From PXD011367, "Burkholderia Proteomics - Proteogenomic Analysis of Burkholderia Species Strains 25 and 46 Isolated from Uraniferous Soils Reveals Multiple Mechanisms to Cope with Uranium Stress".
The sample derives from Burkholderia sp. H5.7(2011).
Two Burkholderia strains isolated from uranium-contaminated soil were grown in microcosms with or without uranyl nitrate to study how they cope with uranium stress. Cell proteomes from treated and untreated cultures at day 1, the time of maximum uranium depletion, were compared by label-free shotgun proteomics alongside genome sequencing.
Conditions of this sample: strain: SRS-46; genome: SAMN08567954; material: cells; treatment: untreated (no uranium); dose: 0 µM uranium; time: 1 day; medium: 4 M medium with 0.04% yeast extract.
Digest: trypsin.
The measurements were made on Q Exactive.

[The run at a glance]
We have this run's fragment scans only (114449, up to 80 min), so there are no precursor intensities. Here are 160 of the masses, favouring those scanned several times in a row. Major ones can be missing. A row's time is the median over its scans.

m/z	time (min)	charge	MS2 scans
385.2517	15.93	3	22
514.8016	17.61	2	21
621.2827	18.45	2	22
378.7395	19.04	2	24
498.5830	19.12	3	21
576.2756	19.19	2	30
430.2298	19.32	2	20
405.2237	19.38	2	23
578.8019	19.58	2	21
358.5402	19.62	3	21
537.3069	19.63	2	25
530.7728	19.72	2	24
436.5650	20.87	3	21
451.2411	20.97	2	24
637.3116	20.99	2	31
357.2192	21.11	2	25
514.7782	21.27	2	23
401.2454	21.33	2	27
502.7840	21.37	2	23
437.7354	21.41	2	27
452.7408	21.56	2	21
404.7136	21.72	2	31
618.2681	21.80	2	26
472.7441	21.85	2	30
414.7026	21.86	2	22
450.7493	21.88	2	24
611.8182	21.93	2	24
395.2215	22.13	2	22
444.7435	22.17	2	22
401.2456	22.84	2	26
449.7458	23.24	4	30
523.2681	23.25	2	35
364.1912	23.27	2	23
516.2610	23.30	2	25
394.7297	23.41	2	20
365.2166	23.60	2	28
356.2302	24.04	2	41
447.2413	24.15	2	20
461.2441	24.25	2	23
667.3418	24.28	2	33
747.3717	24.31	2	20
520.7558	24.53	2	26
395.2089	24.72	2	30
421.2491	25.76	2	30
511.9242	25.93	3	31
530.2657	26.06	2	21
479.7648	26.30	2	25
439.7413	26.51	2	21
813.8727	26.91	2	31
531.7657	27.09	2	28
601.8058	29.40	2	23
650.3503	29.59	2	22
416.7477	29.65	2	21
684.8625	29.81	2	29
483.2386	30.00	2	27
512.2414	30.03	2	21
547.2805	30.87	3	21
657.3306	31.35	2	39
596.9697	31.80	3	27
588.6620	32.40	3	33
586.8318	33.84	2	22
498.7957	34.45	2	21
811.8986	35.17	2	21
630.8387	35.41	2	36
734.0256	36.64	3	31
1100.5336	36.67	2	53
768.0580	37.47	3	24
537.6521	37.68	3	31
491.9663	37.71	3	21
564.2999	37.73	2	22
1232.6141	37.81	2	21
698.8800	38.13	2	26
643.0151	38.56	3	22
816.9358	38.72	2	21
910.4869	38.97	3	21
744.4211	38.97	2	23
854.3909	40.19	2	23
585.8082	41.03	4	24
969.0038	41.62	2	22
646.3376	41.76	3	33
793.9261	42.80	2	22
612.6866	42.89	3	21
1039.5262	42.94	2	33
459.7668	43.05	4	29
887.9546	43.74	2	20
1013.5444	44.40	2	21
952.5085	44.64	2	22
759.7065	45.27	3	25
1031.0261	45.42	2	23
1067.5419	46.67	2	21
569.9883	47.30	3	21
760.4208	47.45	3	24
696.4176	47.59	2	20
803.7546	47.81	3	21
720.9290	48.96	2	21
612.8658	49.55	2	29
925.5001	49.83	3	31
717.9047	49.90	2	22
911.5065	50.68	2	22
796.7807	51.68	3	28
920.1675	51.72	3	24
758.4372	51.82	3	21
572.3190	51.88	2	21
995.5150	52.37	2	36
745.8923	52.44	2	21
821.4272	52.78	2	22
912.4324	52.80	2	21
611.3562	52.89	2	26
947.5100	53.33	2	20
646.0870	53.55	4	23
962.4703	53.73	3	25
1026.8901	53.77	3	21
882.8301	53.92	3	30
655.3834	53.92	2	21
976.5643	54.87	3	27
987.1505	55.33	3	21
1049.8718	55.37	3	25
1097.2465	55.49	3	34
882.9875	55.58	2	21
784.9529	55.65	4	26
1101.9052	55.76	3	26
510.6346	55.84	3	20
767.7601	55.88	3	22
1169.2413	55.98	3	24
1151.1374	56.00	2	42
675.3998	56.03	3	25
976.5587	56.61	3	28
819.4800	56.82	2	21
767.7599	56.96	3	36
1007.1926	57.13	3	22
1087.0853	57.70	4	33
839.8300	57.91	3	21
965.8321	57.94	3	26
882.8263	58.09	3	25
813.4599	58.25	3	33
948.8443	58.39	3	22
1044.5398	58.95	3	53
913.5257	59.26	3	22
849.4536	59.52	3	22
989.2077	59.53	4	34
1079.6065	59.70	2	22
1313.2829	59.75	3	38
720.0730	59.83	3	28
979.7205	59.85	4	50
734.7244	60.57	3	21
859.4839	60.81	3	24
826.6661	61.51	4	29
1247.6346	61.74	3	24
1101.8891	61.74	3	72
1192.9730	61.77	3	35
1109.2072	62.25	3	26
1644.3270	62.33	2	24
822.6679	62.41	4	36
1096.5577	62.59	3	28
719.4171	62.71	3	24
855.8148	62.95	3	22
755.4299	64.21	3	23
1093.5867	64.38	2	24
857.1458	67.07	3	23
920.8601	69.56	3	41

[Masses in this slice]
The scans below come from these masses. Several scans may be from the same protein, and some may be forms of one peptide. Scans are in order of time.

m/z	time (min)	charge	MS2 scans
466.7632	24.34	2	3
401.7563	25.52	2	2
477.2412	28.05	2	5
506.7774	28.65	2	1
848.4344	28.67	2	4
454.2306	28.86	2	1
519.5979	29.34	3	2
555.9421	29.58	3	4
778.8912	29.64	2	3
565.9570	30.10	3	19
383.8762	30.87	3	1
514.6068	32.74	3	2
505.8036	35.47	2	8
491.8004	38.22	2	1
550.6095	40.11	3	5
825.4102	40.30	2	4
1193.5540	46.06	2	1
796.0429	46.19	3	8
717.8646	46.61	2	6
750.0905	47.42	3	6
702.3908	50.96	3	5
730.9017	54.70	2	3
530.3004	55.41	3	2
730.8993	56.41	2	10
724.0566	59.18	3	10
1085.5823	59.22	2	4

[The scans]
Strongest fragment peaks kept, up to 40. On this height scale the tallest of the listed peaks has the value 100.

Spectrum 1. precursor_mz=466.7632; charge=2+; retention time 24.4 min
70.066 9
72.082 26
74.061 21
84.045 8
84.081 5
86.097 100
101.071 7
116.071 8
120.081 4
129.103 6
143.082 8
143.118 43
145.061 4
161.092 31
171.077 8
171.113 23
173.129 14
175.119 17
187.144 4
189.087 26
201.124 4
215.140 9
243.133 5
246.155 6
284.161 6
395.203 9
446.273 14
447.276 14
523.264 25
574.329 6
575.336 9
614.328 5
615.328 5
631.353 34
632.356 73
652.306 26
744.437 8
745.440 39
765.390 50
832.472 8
Plausible peptides:
1. TSLGQSIAR	confident
From: Lon protease (lon, A0AB74DBG3, Burkholderia ubonensis)
Fragment ions:
m/z 74.061: a1+
m/z 84.045: imm Q-NH3
m/z 86.097: imm L/I
m/z 101.071: imm Q
m/z 161.092: a2+
m/z 171.077: b2-H2O+
m/z 175.119: y1+
m/z 189.087: b2+
m/z 246.155: y2+
m/z 284.161: b3-H2O+
m/z 446.273: y4+
m/z 574.329: y5+
m/z 614.328: y6-NH3+
m/z 631.353: y6+
m/z 744.437: y7+

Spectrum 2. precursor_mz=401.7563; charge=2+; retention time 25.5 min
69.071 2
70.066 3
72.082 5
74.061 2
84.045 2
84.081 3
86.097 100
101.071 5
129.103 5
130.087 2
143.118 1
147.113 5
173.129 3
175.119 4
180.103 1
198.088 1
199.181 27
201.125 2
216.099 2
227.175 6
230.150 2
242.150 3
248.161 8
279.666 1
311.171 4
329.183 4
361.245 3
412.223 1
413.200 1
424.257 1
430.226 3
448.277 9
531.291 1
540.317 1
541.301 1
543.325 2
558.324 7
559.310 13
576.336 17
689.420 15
Plausible peptides:
1. ILQSLTK	confident
From: Lon protease (lon, A0AB74DBG3, Burkholderia ubonensis)
Fragment ions:
m/z 74.061: imm T
m/z 84.045: imm Q-NH3
m/z 84.081: imm K-NH3
m/z 86.097: imm L/I
m/z 101.071: imm Q
m/z 129.103: y1-H2O+
m/z 130.087: y1-NH3+
m/z 147.113: y1+
m/z 173.129: int. SL-CO
m/z 198.088: int. QS-H2O
m/z 199.181: a2+
m/z 201.125: int. SL
m/z 216.099: int. QS
m/z 227.175: b2+
m/z 230.150: y2-H2O+
m/z 242.150: int. LQ
m/z 248.161: y2+
m/z 279.666: y5-H2O++
m/z 311.171: int. LQS-H2O
m/z 329.183: int. LQS
m/z 361.245: y3+
m/z 424.257: b4-H2O+
m/z 448.277: y4+
m/z 558.324: y5-H2O+
m/z 559.310: y5-NH3+
m/z 576.336: y5+
m/z 689.420: y6+

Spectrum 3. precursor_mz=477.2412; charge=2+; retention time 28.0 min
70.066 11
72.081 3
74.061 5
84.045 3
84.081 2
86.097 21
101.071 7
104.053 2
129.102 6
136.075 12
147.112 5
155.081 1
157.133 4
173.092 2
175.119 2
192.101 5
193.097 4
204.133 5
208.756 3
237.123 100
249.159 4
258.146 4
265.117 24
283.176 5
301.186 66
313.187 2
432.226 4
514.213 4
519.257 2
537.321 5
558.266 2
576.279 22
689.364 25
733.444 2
Plausible peptides:
1. TYIGSMPGK	confident
From: Lon protease (lon, A0AB74DBG3, Burkholderia ubonensis)
Fragment ions:
m/z 70.066: imm P
m/z 74.061: a1+
m/z 84.081: imm K-NH3
m/z 86.097: imm L/I
m/z 104.053: imm M
m/z 129.102: y1-H2O+
m/z 136.075: imm Y
m/z 147.112: y1+
m/z 155.081: int. PG
m/z 204.133: y2+
m/z 237.123: a2+
m/z 258.146: int. IGS
m/z 265.117: b2+
m/z 283.176: y3-H2O+
m/z 301.186: y3+
m/z 432.226: y4+
m/z 519.257: y5+
m/z 558.266: y6-H2O+
m/z 576.279: y6+
m/z 689.364: y7+

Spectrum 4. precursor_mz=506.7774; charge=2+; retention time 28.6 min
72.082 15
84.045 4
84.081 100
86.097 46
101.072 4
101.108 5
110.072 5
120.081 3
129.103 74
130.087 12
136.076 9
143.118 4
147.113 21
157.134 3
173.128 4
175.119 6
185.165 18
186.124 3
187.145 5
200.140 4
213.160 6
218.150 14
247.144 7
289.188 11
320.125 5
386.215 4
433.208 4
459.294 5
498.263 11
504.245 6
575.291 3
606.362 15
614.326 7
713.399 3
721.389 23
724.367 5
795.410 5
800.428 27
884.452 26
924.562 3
Plausible peptides:
1. KYDFGLAAK	confident
From: Lon protease (lon, A0AB74DBG3, Burkholderia ubonensis)
Fragment ions:
m/z 84.081: imm K-NH3
m/z 86.097: imm L/I
m/z 101.108: a1+
m/z 120.081: imm F
m/z 129.103: y1-H2O+
m/z 130.087: y1-NH3+
m/z 136.076: imm Y
m/z 147.113: y1+
m/z 200.140: y2-H2O+
m/z 218.150: y2+
m/z 289.188: y3+
m/z 320.125: int. DFG
m/z 433.208: int. DFGL
m/z 459.294: y5+
m/z 498.263: parent-NH3++
m/z 606.362: y6+
m/z 721.389: y7+
m/z 724.367: b6+
m/z 795.410: b7+
m/z 884.452: y8+

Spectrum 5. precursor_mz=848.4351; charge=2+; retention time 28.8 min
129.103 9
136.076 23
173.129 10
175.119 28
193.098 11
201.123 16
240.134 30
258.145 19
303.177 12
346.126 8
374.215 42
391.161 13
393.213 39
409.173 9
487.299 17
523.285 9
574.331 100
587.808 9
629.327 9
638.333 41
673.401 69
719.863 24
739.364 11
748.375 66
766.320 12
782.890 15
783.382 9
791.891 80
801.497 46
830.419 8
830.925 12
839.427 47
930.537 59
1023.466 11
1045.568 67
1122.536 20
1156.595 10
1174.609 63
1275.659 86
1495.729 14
Plausible peptides:
1. LSGYTEDEKVSIAQR	confident
From: Lon protease (lon, A0AB74DBG3, Burkholderia ubonensis)
Fragment ions:
m/z 136.076: imm Y
m/z 173.129: a2+
m/z 175.119: y1+
m/z 201.123: b2+
m/z 240.134: b3-H2O+
m/z 258.145: b3+
m/z 303.177: y2+
m/z 346.126: int. TED
m/z 374.215: y3+
m/z 409.173: int. SGYT
m/z 487.299: y4+
m/z 523.285: y9++
m/z 574.331: y5+
m/z 587.808: y10++
m/z 629.327: y11-H2O++
m/z 638.333: y11++
m/z 673.401: y6+
m/z 719.863: y12++
m/z 739.364: y13-H2O++
m/z 748.375: y13++
m/z 766.320: b7+
m/z 782.890: y14-H2O++
m/z 783.382: y14-NH3++
m/z 791.891: y14++
m/z 801.497: y7+
m/z 839.427: parent-H2O++
m/z 930.537: y8+
m/z 1023.466: b9+
m/z 1045.568: y9+
m/z 1122.536: b10+
m/z 1156.595: y10-H2O+
m/z 1174.609: y10+
m/z 1275.659: y11+
m/z 1495.729: y13+

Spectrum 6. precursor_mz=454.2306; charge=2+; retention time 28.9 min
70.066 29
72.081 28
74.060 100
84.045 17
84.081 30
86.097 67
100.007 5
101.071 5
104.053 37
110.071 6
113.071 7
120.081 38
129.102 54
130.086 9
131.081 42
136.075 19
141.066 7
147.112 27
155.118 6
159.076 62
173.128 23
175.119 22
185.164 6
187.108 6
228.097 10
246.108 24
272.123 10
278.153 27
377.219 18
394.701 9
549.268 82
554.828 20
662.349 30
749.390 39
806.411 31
Plausible peptides:
1. TGSLGDVMK	confident
From: Lon protease (lon, A0AB74DBG3, Burkholderia ubonensis)
Fragment ions:
m/z 72.081: imm V
m/z 74.060: a1+
m/z 84.081: imm K-NH3
m/z 86.097: imm L/I
m/z 104.053: imm M
m/z 129.102: y1-H2O+
m/z 130.086: y1-NH3+
m/z 131.081: a2+
m/z 141.066: b2-H2O+
m/z 147.112: y1+
m/z 159.076: b2+
m/z 228.097: b3-H2O+
m/z 246.108: b3+
m/z 272.123: int. GDV
m/z 278.153: y2+
m/z 377.219: y3+
m/z 394.701: y8-H2O++
m/z 549.268: y5+
m/z 662.349: y6+
m/z 749.390: y7+
m/z 806.411: y8+

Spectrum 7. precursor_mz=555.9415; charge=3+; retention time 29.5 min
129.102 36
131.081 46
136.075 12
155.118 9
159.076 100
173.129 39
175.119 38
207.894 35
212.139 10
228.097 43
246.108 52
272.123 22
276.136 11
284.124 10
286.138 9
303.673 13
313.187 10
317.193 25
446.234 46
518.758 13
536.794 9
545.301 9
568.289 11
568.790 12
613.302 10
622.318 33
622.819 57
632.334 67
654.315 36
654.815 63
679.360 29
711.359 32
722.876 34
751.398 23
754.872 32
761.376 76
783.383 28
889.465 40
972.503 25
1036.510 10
Compared with scan 6, this peptide measures about 758.36 Da heavier. The peaks in common include that scan's b2+ and b3+. Shifted by that mass: scan 6's y2+ to 1036.510 (y9+ here).
Plausible peptides:
1. TGSLGDVM[+15.9949]KESVEAAR	confident
From: Lon protease (lon, A0AB74DBG3, Burkholderia ubonensis)
Fragment ions:
m/z 131.081: a2+
m/z 159.076: b2+
m/z 175.119: y1+
m/z 228.097: b3-H2O+
m/z 246.108: b3+
m/z 272.123: int. GDV
m/z 276.136: int. M[+15.9949]K
m/z 286.138: int. LGD
m/z 317.193: y3+
m/z 446.234: y4+
m/z 518.758: y9++
m/z 545.301: y5+
m/z 568.289: y10++
m/z 568.790: y10++ M+1
m/z 622.318: y12-CH4SO++
m/z 632.334: y6+
m/z 654.315: y12++
m/z 761.376: y7+
m/z 889.465: y8+
m/z 972.503: y9-CH4SO+
m/z 1036.510: y9+

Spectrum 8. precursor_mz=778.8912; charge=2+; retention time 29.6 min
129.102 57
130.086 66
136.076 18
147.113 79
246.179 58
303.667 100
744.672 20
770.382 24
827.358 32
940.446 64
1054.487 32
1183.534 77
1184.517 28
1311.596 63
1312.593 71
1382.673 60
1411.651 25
Plausible peptides:
1. SQREYYLNEQVK	confident
From: Lon protease (lon, A0AB74DBG3, Burkholderia ubonensis)
Fragment ions:
m/z 129.102: y1-H2O+
m/z 130.086: y1-NH3+
m/z 136.076: imm Y
m/z 147.113: y1+
m/z 246.179: y2+
m/z 770.382: parent-NH3++
m/z 827.358: b6+
m/z 940.446: b7+
m/z 1054.487: b8+
m/z 1183.534: b9+
m/z 1311.596: b10+
m/z 1312.593: b10+ M+1

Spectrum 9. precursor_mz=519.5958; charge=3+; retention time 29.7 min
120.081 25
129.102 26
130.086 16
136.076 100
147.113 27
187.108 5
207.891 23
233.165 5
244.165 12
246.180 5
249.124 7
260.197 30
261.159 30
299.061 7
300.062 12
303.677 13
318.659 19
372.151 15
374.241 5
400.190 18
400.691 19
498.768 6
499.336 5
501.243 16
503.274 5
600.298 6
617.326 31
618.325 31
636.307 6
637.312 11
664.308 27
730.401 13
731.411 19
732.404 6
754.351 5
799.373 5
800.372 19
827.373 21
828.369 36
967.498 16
Same neutral mass as scan 8, in a different charge state and at about the same time. Shared peaks include scan 8's b6+, y1+ and y2+.
Plausible peptides:
1. SQREYYLNEQVK	confident
From: Lon protease (lon, A0AB74DBG3, Burkholderia ubonensis)
Fragment ions:
m/z 129.102: y1-H2O+
m/z 130.086: y1-NH3+
m/z 136.076: imm Y
m/z 147.113: y1+
m/z 246.180: y2+
m/z 372.151: int. NEQ
m/z 374.241: y3+
m/z 501.243: b4+
m/z 503.274: y4+
m/z 600.298: y5-NH3+
m/z 617.326: y5+
m/z 636.307: a5+
m/z 664.308: b5+
m/z 730.401: y6+
m/z 799.373: a6+
m/z 827.373: b6+

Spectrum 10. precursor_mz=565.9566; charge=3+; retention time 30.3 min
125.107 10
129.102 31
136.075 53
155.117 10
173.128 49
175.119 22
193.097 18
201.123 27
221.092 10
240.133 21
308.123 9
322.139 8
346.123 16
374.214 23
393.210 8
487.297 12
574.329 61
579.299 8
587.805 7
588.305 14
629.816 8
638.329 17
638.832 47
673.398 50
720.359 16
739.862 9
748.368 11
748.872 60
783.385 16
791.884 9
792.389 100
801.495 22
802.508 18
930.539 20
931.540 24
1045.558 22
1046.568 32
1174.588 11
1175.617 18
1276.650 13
Same neutral mass as scan 5, at another charge. Recurring here: that scan's y7+, y8+, y9+, y10+, y10++, y11++, y13++ and y14++.
Plausible peptides:
1. LSGYTEDEKVSIAQR	confident
From: Lon protease (lon, A0AB74DBG3, Burkholderia ubonensis)
Fragment ions:
m/z 136.075: imm Y
m/z 173.128: a2+
m/z 175.119: y1+
m/z 193.097: int. GY-CO
m/z 201.123: b2+
m/z 221.092: int. GY
m/z 240.133: b3-H2O+
m/z 308.123: int. SGY
m/z 322.139: int. GYT
m/z 346.123: int. TED
m/z 374.214: y3+
m/z 487.297: y4+
m/z 574.329: y5+
m/z 579.299: y10-NH3++
m/z 587.805: y10++
m/z 629.816: y11-NH3++
m/z 638.329: y11++
m/z 673.398: y6+
m/z 739.862: y13-NH3++
m/z 748.368: y13++
m/z 791.884: y14++
m/z 801.495: y7+
m/z 930.539: y8+
m/z 1045.558: y9+
m/z 1174.588: y10+

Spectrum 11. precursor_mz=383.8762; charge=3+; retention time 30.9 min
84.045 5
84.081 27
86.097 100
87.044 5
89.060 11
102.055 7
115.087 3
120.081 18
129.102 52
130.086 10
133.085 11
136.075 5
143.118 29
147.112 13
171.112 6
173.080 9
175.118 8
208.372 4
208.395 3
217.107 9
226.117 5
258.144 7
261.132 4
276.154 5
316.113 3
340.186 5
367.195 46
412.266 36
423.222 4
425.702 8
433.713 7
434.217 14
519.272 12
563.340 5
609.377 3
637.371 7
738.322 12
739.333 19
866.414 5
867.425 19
Plausible peptides:
1. LGIKDEAFEK	confident
From: Lon protease (lon, A0AB74DBG3, Burkholderia ubonensis)
Fragment ions:
m/z 84.045: imm E-H2O
m/z 84.081: imm K-NH3
m/z 86.097: imm L/I
m/z 102.055: imm E
m/z 120.081: imm F
m/z 129.102: y1-H2O+
m/z 130.086: y1-NH3+
m/z 143.118: a2+
m/z 147.112: y1+
m/z 171.112: b2+
m/z 258.144: y2-H2O+
m/z 276.154: y2+
m/z 316.113: int. DEA
m/z 423.222: y3+
m/z 433.713: y7++
m/z 738.322: y6+
m/z 866.414: y7+

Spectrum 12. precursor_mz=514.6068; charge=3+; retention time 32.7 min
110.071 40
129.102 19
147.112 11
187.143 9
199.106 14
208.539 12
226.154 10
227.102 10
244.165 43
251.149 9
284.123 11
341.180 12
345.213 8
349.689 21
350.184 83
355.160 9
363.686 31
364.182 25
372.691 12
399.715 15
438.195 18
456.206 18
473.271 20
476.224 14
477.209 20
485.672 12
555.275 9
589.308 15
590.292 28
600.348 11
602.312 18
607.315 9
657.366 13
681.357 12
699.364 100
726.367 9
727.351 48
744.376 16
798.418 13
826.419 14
Plausible peptides:
1. QDIHIHVPEGATPK	confident
From: Lon protease (lon, A0AB74DBG3, Burkholderia ubonensis)
Fragment ions:
m/z 110.071: imm H
m/z 129.102: y1-H2O+
m/z 147.112: y1+
m/z 199.106: int. TP
m/z 226.154: y2-H2O+
m/z 227.102: int. PE
m/z 244.165: y2+
m/z 251.149: int. IH
m/z 284.123: int. PEG
m/z 341.180: y7-H2O++
m/z 345.213: y3+
m/z 350.184: y7++
m/z 355.160: int. PEGA
m/z 363.686: b6-H2O++
m/z 364.182: b6-NH3++
m/z 372.691: b6++
m/z 399.715: y8++
m/z 456.206: int. PEGAT
m/z 473.271: y5+
m/z 476.224: b4-H2O+
m/z 477.209: b4-NH3+
m/z 555.275: b10-NH3++
m/z 589.308: b5-H2O+
m/z 590.292: b5-NH3+
m/z 602.312: y6+
m/z 607.315: b5+
m/z 681.357: y7-H2O+
m/z 699.364: y7+
m/z 726.367: b6-H2O+
m/z 727.351: b6-NH3+
m/z 744.376: b6+
m/z 826.419: b7-NH3+

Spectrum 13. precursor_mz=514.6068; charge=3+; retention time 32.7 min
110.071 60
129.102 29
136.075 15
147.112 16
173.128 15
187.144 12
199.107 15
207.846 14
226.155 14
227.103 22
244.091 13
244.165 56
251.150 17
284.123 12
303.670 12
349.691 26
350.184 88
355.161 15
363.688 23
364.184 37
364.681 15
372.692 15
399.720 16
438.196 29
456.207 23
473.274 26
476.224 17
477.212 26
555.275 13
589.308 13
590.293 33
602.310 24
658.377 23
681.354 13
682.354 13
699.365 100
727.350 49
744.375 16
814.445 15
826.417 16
The same precursor as scan 12 and at about the same time. Recurring here: scan 12's b6++, y1+, y2+, y5+, y6+, y7+, y7++ and y8++.
Plausible peptides:
1. QDIHIHVPEGATPK	confident
From: Lon protease (lon, A0AB74DBG3, Burkholderia ubonensis)
Fragment ions:
m/z 110.071: imm H
m/z 129.102: y1-H2O+
m/z 147.112: y1+
m/z 199.107: int. TP
m/z 226.155: y2-H2O+
m/z 227.103: int. PE
m/z 244.091: b2+
m/z 244.165: y2+
m/z 251.150: int. IH
m/z 284.123: int. PEG
m/z 350.184: y7++
m/z 355.161: int. PEGA
m/z 363.688: b6-H2O++
m/z 372.692: b6++
m/z 399.720: y8++
m/z 456.207: int. PEGAT
m/z 473.274: y5+
m/z 476.224: b4-H2O+
m/z 477.212: b4-NH3+
m/z 555.275: b10-NH3++
m/z 589.308: b5-H2O+
m/z 590.293: b5-NH3+
m/z 602.310: y6+
m/z 681.354: y7-H2O+
m/z 699.365: y7+
m/z 727.350: b6-NH3+
m/z 744.375: b6+
m/z 826.417: b7-NH3+

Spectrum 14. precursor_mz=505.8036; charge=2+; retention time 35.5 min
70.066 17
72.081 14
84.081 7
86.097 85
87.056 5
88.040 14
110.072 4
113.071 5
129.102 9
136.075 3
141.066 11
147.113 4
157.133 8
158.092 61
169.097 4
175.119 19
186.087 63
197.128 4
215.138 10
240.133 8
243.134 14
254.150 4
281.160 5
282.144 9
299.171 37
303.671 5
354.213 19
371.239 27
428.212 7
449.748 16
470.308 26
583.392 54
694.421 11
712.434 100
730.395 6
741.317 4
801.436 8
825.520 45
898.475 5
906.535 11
Plausible peptides:
1. NAIEIVPVR	confident
From: Lon protease (lon, A0AB74DBG3, Burkholderia ubonensis)
Fragment ions:
m/z 70.066: imm P
m/z 72.081: imm V
m/z 86.097: imm L/I
m/z 87.056: a1+
m/z 158.092: a2+
m/z 175.119: y1+
m/z 186.087: b2+
m/z 197.128: int. VP
m/z 215.138: int. IE-CO
m/z 243.134: int. IE
m/z 281.160: b3-H2O+
m/z 282.144: b3-NH3+
m/z 299.171: b3+
m/z 354.213: y3-NH3+
m/z 371.239: y3+
m/z 428.212: b4+
m/z 470.308: y4+
m/z 583.392: y5+
m/z 694.421: y6-H2O+
m/z 712.434: y6+
m/z 825.520: y7+

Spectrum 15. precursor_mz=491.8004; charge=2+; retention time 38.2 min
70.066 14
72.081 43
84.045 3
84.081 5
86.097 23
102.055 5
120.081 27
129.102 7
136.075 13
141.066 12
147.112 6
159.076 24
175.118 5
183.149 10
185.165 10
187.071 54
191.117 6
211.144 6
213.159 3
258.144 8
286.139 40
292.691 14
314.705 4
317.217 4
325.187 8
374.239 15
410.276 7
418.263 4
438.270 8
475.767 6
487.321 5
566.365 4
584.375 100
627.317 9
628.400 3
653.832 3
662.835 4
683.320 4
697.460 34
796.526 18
Plausible peptides:
1. GEVLPIGGLK	confident
From: Lon protease (lon, A0AB74DBG3, Burkholderia ubonensis)
Fragment ions:
m/z 70.066: imm P
m/z 72.081: imm V
m/z 84.045: imm E-H2O
m/z 84.081: imm K-NH3
m/z 86.097: imm L/I
m/z 102.055: imm E
m/z 129.102: y1-H2O+
m/z 147.112: y1+
m/z 159.076: a2+
m/z 183.149: int. LP-CO
m/z 185.165: int. VL-CO
m/z 187.071: b2+
m/z 211.144: int. LP
m/z 213.159: int. VL
m/z 258.144: a3+
m/z 286.139: b3+
m/z 292.691: y6++
m/z 317.217: y3+
m/z 325.187: int. PIGG
m/z 374.239: y4+
m/z 438.270: int. PIGGL
m/z 487.321: y5+
m/z 584.375: y6+
m/z 697.460: y7+
m/z 796.526: y8+

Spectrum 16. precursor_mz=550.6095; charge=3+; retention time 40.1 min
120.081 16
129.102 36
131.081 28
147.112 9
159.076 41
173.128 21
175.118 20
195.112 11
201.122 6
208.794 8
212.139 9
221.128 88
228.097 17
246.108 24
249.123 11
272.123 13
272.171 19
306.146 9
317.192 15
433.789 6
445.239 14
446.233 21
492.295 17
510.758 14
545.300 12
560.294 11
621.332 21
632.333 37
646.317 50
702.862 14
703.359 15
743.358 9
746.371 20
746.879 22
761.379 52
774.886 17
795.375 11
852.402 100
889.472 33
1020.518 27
Compared with scan 7, this peptide measures about 16.00 Da lighter. Shared peaks include scan 7's b3+, y1+, y3+, y4+, y5+, y6+, y7+ and y8+. Shifted by that mass, divided by the ion's charge: that scan's y9+ to 1020.518, y9++ to 510.758, y10++ to 560.294, y12++ to 646.317.
Plausible peptides:
1. TGSLGDVMKESVEAAR	confident
From: Lon protease (lon, A0AB74DBG3, Burkholderia ubonensis)
Fragment ions:
m/z 131.081: a2+
m/z 159.076: b2+
m/z 173.128: int. SL-CO
m/z 175.118: y1+
m/z 201.122: int. SL
m/z 228.097: b3-H2O+
m/z 246.108: b3+
m/z 272.123: int. GDV
m/z 317.192: y3+
m/z 445.239: y8++
m/z 446.233: y4+
m/z 510.758: y9++
m/z 545.300: y5+
m/z 560.294: y10++
m/z 632.333: y6+
m/z 646.317: y12++
m/z 702.862: y13++
m/z 703.359: y13++ M+1
m/z 743.358: y7-H2O+
m/z 746.371: y14++
m/z 746.879: y14++ M+1
m/z 761.379: y7+
m/z 774.886: y15++
m/z 889.472: y8+
m/z 1020.518: y9+

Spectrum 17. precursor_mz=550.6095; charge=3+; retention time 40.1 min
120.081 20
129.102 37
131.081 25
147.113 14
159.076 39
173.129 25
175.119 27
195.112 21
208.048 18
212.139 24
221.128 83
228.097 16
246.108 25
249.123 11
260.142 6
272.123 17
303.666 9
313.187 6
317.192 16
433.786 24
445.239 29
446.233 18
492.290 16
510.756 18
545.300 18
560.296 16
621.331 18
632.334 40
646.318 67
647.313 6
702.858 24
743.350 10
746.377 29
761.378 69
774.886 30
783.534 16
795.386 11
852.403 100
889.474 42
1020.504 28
The same precursor as scan 16 and at about the same time. The peaks in common include scan 16's y8++, y9+, y9++, y10++, y12++, y13++, y14++ and y15++.
Plausible peptides:
1. TGSLGDVMKESVEAAR	confident
From: Lon protease (lon, A0AB74DBG3, Burkholderia ubonensis)
Fragment ions:
m/z 131.081: a2+
m/z 159.076: b2+
m/z 175.119: y1+
m/z 228.097: b3-H2O+
m/z 246.108: b3+
m/z 260.142: int. MK
m/z 272.123: int. GDV
m/z 317.192: y3+
m/z 445.239: y8++
m/z 446.233: y4+
m/z 510.756: y9++
m/z 545.300: y5+
m/z 560.296: y10++
m/z 632.334: y6+
m/z 646.318: y12++
m/z 702.858: y13++
m/z 746.377: y14++
m/z 761.378: y7+
m/z 774.886: y15++
m/z 889.474: y8+
m/z 1020.504: y9+

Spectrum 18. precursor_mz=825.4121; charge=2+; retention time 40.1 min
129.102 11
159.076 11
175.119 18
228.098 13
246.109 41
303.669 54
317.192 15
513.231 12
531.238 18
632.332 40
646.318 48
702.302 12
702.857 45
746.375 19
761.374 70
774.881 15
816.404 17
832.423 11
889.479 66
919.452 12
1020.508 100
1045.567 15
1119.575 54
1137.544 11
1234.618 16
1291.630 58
Same neutral mass as scan 16, in a different charge state and at about the same time. The peaks in common include scan 16's y6+, y7+, y8+, y9+, y12++, y13++, y14++ and y15++.
Plausible peptides:
1. TGSLGDVMKESVEAAR	confident
From: Lon protease (lon, A0AB74DBG3, Burkholderia ubonensis)
Fragment ions:
m/z 159.076: b2+
m/z 175.119: y1+
m/z 228.098: b3-H2O+
m/z 246.109: b3+
m/z 317.192: y3+
m/z 513.231: b6-H2O+
m/z 531.238: b6+
m/z 632.332: y6+
m/z 646.318: y12++
m/z 702.857: y13++
m/z 746.375: y14++
m/z 761.374: y7+
m/z 774.881: y15++
m/z 816.404: parent-H2O++
m/z 889.479: y8+
m/z 1020.508: y9+
m/z 1119.575: y10+
m/z 1234.618: y11+
m/z 1291.630: y12+

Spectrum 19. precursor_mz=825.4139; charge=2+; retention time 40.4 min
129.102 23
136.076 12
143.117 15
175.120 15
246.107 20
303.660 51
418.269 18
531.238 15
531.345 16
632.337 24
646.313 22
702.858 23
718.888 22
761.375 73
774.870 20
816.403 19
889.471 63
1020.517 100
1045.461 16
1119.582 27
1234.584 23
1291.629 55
Same precursor as scan 18 and at about the same time. Shared peaks include that scan's y6+, y7+, y8+, y9+, y10+, y12+, y12++ and y13++.
Plausible peptides:
1. TGSLGDVMKESVEAAR	confident
From: Lon protease (lon, A0AB74DBG3, Burkholderia ubonensis)
Fragment ions:
m/z 175.120: y1+
m/z 246.107: b3+
m/z 531.238: b6+
m/z 632.337: y6+
m/z 646.313: y12++
m/z 702.858: y13++
m/z 761.375: y7+
m/z 816.403: parent-H2O++
m/z 889.471: y8+
m/z 1020.517: y9+
m/z 1119.582: y10+
m/z 1291.629: y12+

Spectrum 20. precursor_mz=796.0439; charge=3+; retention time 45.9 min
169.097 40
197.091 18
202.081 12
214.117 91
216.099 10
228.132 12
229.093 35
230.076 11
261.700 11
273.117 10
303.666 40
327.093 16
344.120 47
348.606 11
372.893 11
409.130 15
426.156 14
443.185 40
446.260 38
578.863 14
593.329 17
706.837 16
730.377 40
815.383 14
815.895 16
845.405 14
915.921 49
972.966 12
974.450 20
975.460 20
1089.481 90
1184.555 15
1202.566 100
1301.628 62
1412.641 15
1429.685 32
Plausible peptides:
1. VNNDLSNAEQVLDEDHFGLEK	confident
From: Lon protease (lon, A0AB74DBG3, Burkholderia ubonensis)
Fragment ions:
m/z 197.091: b2-NH3+
m/z 202.081: int. SN
m/z 214.117: b2+
m/z 228.132: int. QV
m/z 229.093: int. NN
m/z 230.076: int. ND
m/z 273.117: int. SNA
m/z 344.120: int. NND
m/z 426.156: b4-NH3+
m/z 443.185: b4+
m/z 446.260: y4+
m/z 593.329: y5+
m/z 706.837: y12-NH3++
m/z 730.377: y6+
m/z 815.383: y14++
m/z 845.405: y7+
m/z 915.921: y16++
m/z 974.450: y8+
m/z 975.460: y8+ M+1
m/z 1089.481: y9+
m/z 1184.555: b11+
m/z 1202.566: y10+
m/z 1301.628: y11+
m/z 1412.641: b13+
m/z 1429.685: y12+

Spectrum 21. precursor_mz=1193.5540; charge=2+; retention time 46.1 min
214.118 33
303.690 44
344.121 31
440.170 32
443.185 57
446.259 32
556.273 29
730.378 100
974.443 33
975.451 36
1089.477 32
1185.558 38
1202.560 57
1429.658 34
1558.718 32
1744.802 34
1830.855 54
The same neutral mass as scan 20, at another charge and at about the same time. The peaks in common include scan 20's b2+, b4+, y4+, y6+, y8+, y9+, y10+ and y12+.
Plausible peptides:
1. VNNDLSNAEQVLDEDHFGLEK	probable
From: Lon protease (lon, A0AB74DBG3, Burkholderia ubonensis)
Fragment ions:
m/z 214.118: b2+
m/z 344.121: int. NND
m/z 443.185: b4+
m/z 446.259: y4+
m/z 556.273: b5+
m/z 730.378: y6+
m/z 974.443: y8+
m/z 975.451: y8+ M+1
m/z 1089.477: y9+
m/z 1185.558: y10-NH3+
m/z 1202.560: y10+
m/z 1429.658: y12+
m/z 1558.718: y13+
m/z 1830.855: y16+

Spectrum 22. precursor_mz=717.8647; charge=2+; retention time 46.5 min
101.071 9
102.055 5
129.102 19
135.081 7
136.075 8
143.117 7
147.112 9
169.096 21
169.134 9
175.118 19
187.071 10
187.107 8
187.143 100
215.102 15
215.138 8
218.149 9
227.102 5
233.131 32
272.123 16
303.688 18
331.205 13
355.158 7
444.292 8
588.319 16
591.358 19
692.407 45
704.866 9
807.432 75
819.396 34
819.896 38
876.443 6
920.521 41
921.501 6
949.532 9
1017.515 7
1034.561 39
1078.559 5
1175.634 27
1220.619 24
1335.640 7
Plausible peptides:
1. VDGENLDTFLGVR	confident
From: Lon protease (lon, A0AB74DBG3, Burkholderia ubonensis)
Fragment ions:
m/z 102.055: imm E
m/z 175.118: y1+
m/z 187.071: int. GE
m/z 187.107: a2+
m/z 215.102: b2+
m/z 272.123: b3+
m/z 331.205: y3+
m/z 444.292: y4+
m/z 591.358: y5+
m/z 692.407: y6+
m/z 807.432: y7+
m/z 920.521: y8+
m/z 1034.561: y9+
m/z 1220.619: y11+
m/z 1335.640: y12+

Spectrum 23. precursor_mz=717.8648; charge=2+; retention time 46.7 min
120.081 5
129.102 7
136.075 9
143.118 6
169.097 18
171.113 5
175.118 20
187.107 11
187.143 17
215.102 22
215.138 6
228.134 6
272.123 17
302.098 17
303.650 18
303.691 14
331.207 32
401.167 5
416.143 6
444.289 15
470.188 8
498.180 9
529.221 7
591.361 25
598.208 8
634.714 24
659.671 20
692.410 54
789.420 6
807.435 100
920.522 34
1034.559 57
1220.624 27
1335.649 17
The same precursor as scan 22 and at about the same time. The peaks in common include scan 22's y4+, y5+, y6+, y7+, y8+, y9+, y11+ and y12+.
Plausible peptides:
1. VDGENLDTFLGVR	confident
From: Lon protease (lon, A0AB74DBG3, Burkholderia ubonensis)
Fragment ions:
m/z 120.081: imm F
m/z 143.118: int. LG-CO
m/z 171.113: int. LG
m/z 175.118: y1+
m/z 187.107: a2+
m/z 215.102: b2+
m/z 228.134: int. NL
m/z 272.123: b3+
m/z 302.098: int. DGE
m/z 331.207: y3+
m/z 401.167: b4+
m/z 416.143: int. DGEN
m/z 444.289: y4+
m/z 498.180: b5-NH3+
m/z 591.361: y5+
m/z 692.410: y6+
m/z 789.420: y7-H2O+
m/z 807.435: y7+
m/z 920.522: y8+
m/z 1034.559: y9+
m/z 1220.624: y11+
m/z 1335.649: y12+

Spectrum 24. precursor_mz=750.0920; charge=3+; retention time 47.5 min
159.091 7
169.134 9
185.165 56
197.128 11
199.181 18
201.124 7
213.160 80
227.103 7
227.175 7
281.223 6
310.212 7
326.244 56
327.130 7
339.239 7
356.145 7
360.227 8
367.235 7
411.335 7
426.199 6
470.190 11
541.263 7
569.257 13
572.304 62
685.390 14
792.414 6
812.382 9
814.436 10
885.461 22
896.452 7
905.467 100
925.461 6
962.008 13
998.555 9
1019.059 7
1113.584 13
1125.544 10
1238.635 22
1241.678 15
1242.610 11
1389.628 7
Plausible peptides:
1. LVLIPEENVKDLAEIPDNVK	confident
From: Lon protease (lon, A0AB74DBG3, Burkholderia ubonensis)
Fragment ions:
m/z 185.165: a2+
m/z 199.181: int. LI-CO
m/z 213.160: b2+
m/z 227.103: int. PE
m/z 227.175: int. LI
m/z 326.244: b3+
m/z 327.130: int. PDN
m/z 356.145: int. PEE
m/z 360.227: y3+
m/z 426.199: int. PDNV
m/z 470.190: int. PEEN
m/z 569.257: int. PEENV
m/z 572.304: y5+
m/z 685.390: y6+
m/z 792.414: y14++
m/z 814.436: y7+
m/z 905.467: y16++
m/z 962.008: y17++
m/z 998.555: y9+
m/z 1113.584: y10+
m/z 1241.678: y11+

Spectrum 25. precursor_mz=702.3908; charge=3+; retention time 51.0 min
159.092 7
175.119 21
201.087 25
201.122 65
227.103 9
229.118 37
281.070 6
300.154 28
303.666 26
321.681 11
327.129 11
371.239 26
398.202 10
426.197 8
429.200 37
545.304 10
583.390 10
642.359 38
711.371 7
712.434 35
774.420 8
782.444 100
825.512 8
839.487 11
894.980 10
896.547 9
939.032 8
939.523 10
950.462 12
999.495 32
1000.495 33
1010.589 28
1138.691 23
Relative to scan 14, this peptide measures about 1094.56 Da heavier. Shared peaks include scan 14's y1+, y3+, y5+, y6+ and y7+.
Plausible peptides:
1. DLAEIPDNVKNAIEIVPVR	confident
From: Lon protease (lon, A0AB74DBG3, Burkholderia ubonensis)
Fragment ions:
m/z 175.119: y1+
m/z 201.087: int. AE
m/z 201.122: a2+
m/z 229.118: b2+
m/z 300.154: b3+
m/z 327.129: int. PDN
m/z 371.239: y3+
m/z 426.197: int. PDNV
m/z 429.200: b4+
m/z 583.390: y5+
m/z 712.434: y6+
m/z 782.444: y14++
m/z 825.512: y7+
m/z 896.547: y8+
m/z 939.032: y17++
m/z 1010.589: y9+
m/z 1138.691: y10+

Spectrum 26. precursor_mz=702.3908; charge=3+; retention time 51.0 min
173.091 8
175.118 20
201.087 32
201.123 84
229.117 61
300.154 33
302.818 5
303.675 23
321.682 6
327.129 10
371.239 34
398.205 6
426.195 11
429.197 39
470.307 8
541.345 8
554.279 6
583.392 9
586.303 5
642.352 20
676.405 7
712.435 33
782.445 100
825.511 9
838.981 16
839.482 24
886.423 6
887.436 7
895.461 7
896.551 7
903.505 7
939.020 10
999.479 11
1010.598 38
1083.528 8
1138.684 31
Same precursor as scan 25 and at about the same time. Shared peaks include that scan's y5+, y6+, y7+, y8+, y9+, y10+, y14++ and y17++.
Plausible peptides:
1. DLAEIPDNVKNAIEIVPVR	confident
From: Lon protease (lon, A0AB74DBG3, Burkholderia ubonensis)
Fragment ions:
m/z 173.091: int. AE-CO
m/z 175.118: y1+
m/z 201.087: int. AE
m/z 201.123: a2+
m/z 229.117: b2+
m/z 300.154: b3+
m/z 327.129: int. PDN
m/z 371.239: y3+
m/z 426.195: int. PDNV
m/z 429.197: b4+
m/z 470.307: y4+
m/z 583.392: y5+
m/z 676.405: y12++
m/z 712.435: y6+
m/z 782.445: y14++
m/z 825.511: y7+
m/z 838.981: y15++
m/z 839.482: y15++ M+1
m/z 896.551: y8+
m/z 903.505: y16++
m/z 939.020: y17++
m/z 1010.598: y9+
m/z 1138.684: y10+

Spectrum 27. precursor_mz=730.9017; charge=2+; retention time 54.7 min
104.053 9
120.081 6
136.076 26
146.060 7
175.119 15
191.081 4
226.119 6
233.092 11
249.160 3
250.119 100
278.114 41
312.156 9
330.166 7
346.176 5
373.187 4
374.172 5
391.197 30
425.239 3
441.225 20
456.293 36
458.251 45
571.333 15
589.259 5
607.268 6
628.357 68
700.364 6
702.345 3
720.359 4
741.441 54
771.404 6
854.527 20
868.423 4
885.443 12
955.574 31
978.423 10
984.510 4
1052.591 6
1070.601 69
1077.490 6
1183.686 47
Plausible peptides:
1. NYIDTLIGLPWR	confident
From: Lon protease (lon, A0AB74DBG3, Burkholderia ubonensis)
Fragment ions:
m/z 136.076: imm Y
m/z 175.119: y1+
m/z 250.119: a2+
m/z 278.114: b2+
m/z 312.156: int. IDT-H2O
m/z 330.166: int. IDT
m/z 373.187: b3-H2O+
m/z 374.172: b3-NH3+
m/z 391.197: b3+
m/z 441.225: y3-NH3+
m/z 458.251: y3+
m/z 571.333: y4+
m/z 589.259: b5-H2O+
m/z 607.268: b5+
m/z 628.357: y5+
m/z 702.345: b6-H2O+
m/z 720.359: b6+
m/z 741.441: y6+
m/z 854.527: y7+
m/z 955.574: y8+
m/z 1052.591: y9-H2O+
m/z 1070.601: y9+
m/z 1183.686: y10+

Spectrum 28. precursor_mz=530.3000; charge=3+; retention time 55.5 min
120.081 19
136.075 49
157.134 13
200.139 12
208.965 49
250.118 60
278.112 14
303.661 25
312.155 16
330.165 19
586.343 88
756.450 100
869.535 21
Compared with scan 27, the neutral mass is about 128.09 Da heavier. The peaks in common include that scan's b2+. Shifted by that mass: that scan's y3+ to 586.343 (y4+ here), y5+ to 756.450 (y6+ here), y6+ to 869.535 (y7+ here).
Plausible peptides:
1. NYIDTLIGLPWRK	probable
From: Lon protease (lon, A0AB74DBG3, Burkholderia ubonensis)
Fragment ions:
m/z 136.075: imm Y
m/z 250.118: a2+
m/z 278.112: b2+
m/z 312.155: int. IDT-H2O
m/z 330.165: int. IDT
m/z 586.343: y4+
m/z 756.450: y6+
m/z 869.535: y7+

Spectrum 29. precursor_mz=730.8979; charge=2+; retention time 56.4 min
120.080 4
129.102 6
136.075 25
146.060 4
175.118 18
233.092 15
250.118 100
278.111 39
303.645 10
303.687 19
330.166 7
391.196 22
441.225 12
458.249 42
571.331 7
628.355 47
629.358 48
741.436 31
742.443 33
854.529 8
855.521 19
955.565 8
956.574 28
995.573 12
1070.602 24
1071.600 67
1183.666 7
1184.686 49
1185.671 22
Same precursor as scan 27, but 2 min later. The peaks in common include scan 27's y3+, y4+, y5+, y6+, y7+, y8+, y9+ and y10+.
Plausible peptides:
1. NYIDTLIGLPWR	confident
From: Lon protease (lon, A0AB74DBG3, Burkholderia ubonensis)
Fragment ions:
m/z 136.075: imm Y
m/z 175.118: y1+
m/z 250.118: a2+
m/z 278.111: b2+
m/z 330.166: int. IDT
m/z 391.196: b3+
m/z 441.225: y3-NH3+
m/z 458.249: y3+
m/z 571.331: y4+
m/z 628.355: y5+
m/z 741.436: y6+
m/z 854.529: y7+
m/z 955.565: y8+
m/z 1070.602: y9+
m/z 1183.666: y10+

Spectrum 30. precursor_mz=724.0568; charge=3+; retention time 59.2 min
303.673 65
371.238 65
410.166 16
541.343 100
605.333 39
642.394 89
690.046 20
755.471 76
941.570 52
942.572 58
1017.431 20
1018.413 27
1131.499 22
Plausible peptides:
1. DGPSAGGAMTTALVSVLTGIPVR	probable
From: Lon protease (lon, A0AB74DBG3, Burkholderia ubonensis)
Fragment ions:
m/z 371.238: y3+
m/z 410.166: b5-H2O+
m/z 541.343: y5+
m/z 642.394: y6+
m/z 755.471: y7+
m/z 941.570: y9+
m/z 942.572: y9+ M+1
m/z 1017.431: b12+

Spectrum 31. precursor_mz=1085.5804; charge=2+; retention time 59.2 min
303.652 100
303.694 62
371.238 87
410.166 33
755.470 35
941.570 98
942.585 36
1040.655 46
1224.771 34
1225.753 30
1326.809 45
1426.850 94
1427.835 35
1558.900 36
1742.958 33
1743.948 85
Same neutral mass as scan 30, in a different charge state and at about the same time. Shared peaks include scan 30's y3+, y7+ and y9+.
Plausible peptides:
1. DGPSAGGAMTTALVSVLTGIPVR	probable
From: Lon protease (lon, A0AB74DBG3, Burkholderia ubonensis)
Fragment ions:
m/z 371.238: y3+
m/z 410.166: b5-H2O+
m/z 755.470: y7+
m/z 941.570: y9+
m/z 1224.771: y12+
m/z 1426.850: y14+
m/z 1742.958: y18+

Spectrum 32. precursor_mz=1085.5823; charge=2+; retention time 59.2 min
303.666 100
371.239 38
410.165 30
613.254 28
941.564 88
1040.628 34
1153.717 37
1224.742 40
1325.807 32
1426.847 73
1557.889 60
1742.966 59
The same precursor as scan 31 and at about the same time. Shared peaks include that scan's y3+, y9+, y14+ and y18+.
Plausible peptides:
1. DGPSAGGAMTTALVSVLTGIPVR	probable
From: Lon protease (lon, A0AB74DBG3, Burkholderia ubonensis)
Fragment ions:
m/z 371.239: y3+
m/z 410.165: b5-H2O+
m/z 613.254: b8+
m/z 941.564: y9+
m/z 1040.628: y10+
m/z 1153.717: y11+
m/z 1224.742: y12+
m/z 1325.807: y13+
m/z 1426.847: y14+
m/z 1557.889: y15+
m/z 1742.966: y18+

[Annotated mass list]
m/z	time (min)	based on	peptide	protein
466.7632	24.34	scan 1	TSLGQSIAR	lon
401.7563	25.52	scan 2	ILQSLTK	lon
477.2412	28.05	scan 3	TYIGSMPGK	lon
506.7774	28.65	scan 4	KYDFGLAAK	lon
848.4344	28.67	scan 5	LSGYTEDEKVSIAQR	lon
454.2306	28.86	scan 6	TGSLGDVMK	lon
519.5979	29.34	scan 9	SQREYYLNEQVK	lon
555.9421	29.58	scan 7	TGSLGDVM[+15.9949]KESVEAAR	lon
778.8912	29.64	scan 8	SQREYYLNEQVK	lon
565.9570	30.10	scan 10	LSGYTEDEKVSIAQR	lon
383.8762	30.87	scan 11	LGIKDEAFEK	lon
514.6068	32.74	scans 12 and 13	QDIHIHVPEGATPK	lon
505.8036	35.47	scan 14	NAIEIVPVR	lon
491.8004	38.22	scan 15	GEVLPIGGLK	lon
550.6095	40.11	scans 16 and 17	TGSLGDVMKESVEAAR	lon
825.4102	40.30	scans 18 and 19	TGSLGDVMKESVEAAR	lon
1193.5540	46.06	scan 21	VNNDLSNAEQVLDEDHFGLEK	lon
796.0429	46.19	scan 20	VNNDLSNAEQVLDEDHFGLEK	lon
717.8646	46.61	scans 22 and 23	VDGENLDTFLGVR	lon
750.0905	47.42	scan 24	LVLIPEENVKDLAEIPDNVK	lon
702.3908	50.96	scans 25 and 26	DLAEIPDNVKNAIEIVPVR	lon
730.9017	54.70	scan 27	NYIDTLIGLPWR	lon
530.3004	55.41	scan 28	NYIDTLIGLPWRK	lon
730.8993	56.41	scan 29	NYIDTLIGLPWR	lon
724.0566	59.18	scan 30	DGPSAGGAMTTALVSVLTGIPVR	lon
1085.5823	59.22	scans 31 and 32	DGPSAGGAMTTALVSVLTGIPVR	lon

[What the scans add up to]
- Scans 1, 2, 3, 4, 5, 6, 7, 8, 9, 10, 11, 12, 13, 14, 15, 16, 17, 18, 19, 20, 21, 22, 23, 24, 25, 26, 27, 28, 29, 30, 31 and 32: 19 peptides of Lon protease (lon, A0AB74DBG3, Burkholderia ubonensis). These scans cover residues 227-238, 295-307, 311-331, 365-373, 399-414, 492-506, 572-593, 629-644, 654-700, 713-722 and 735-763 of its 807 residues.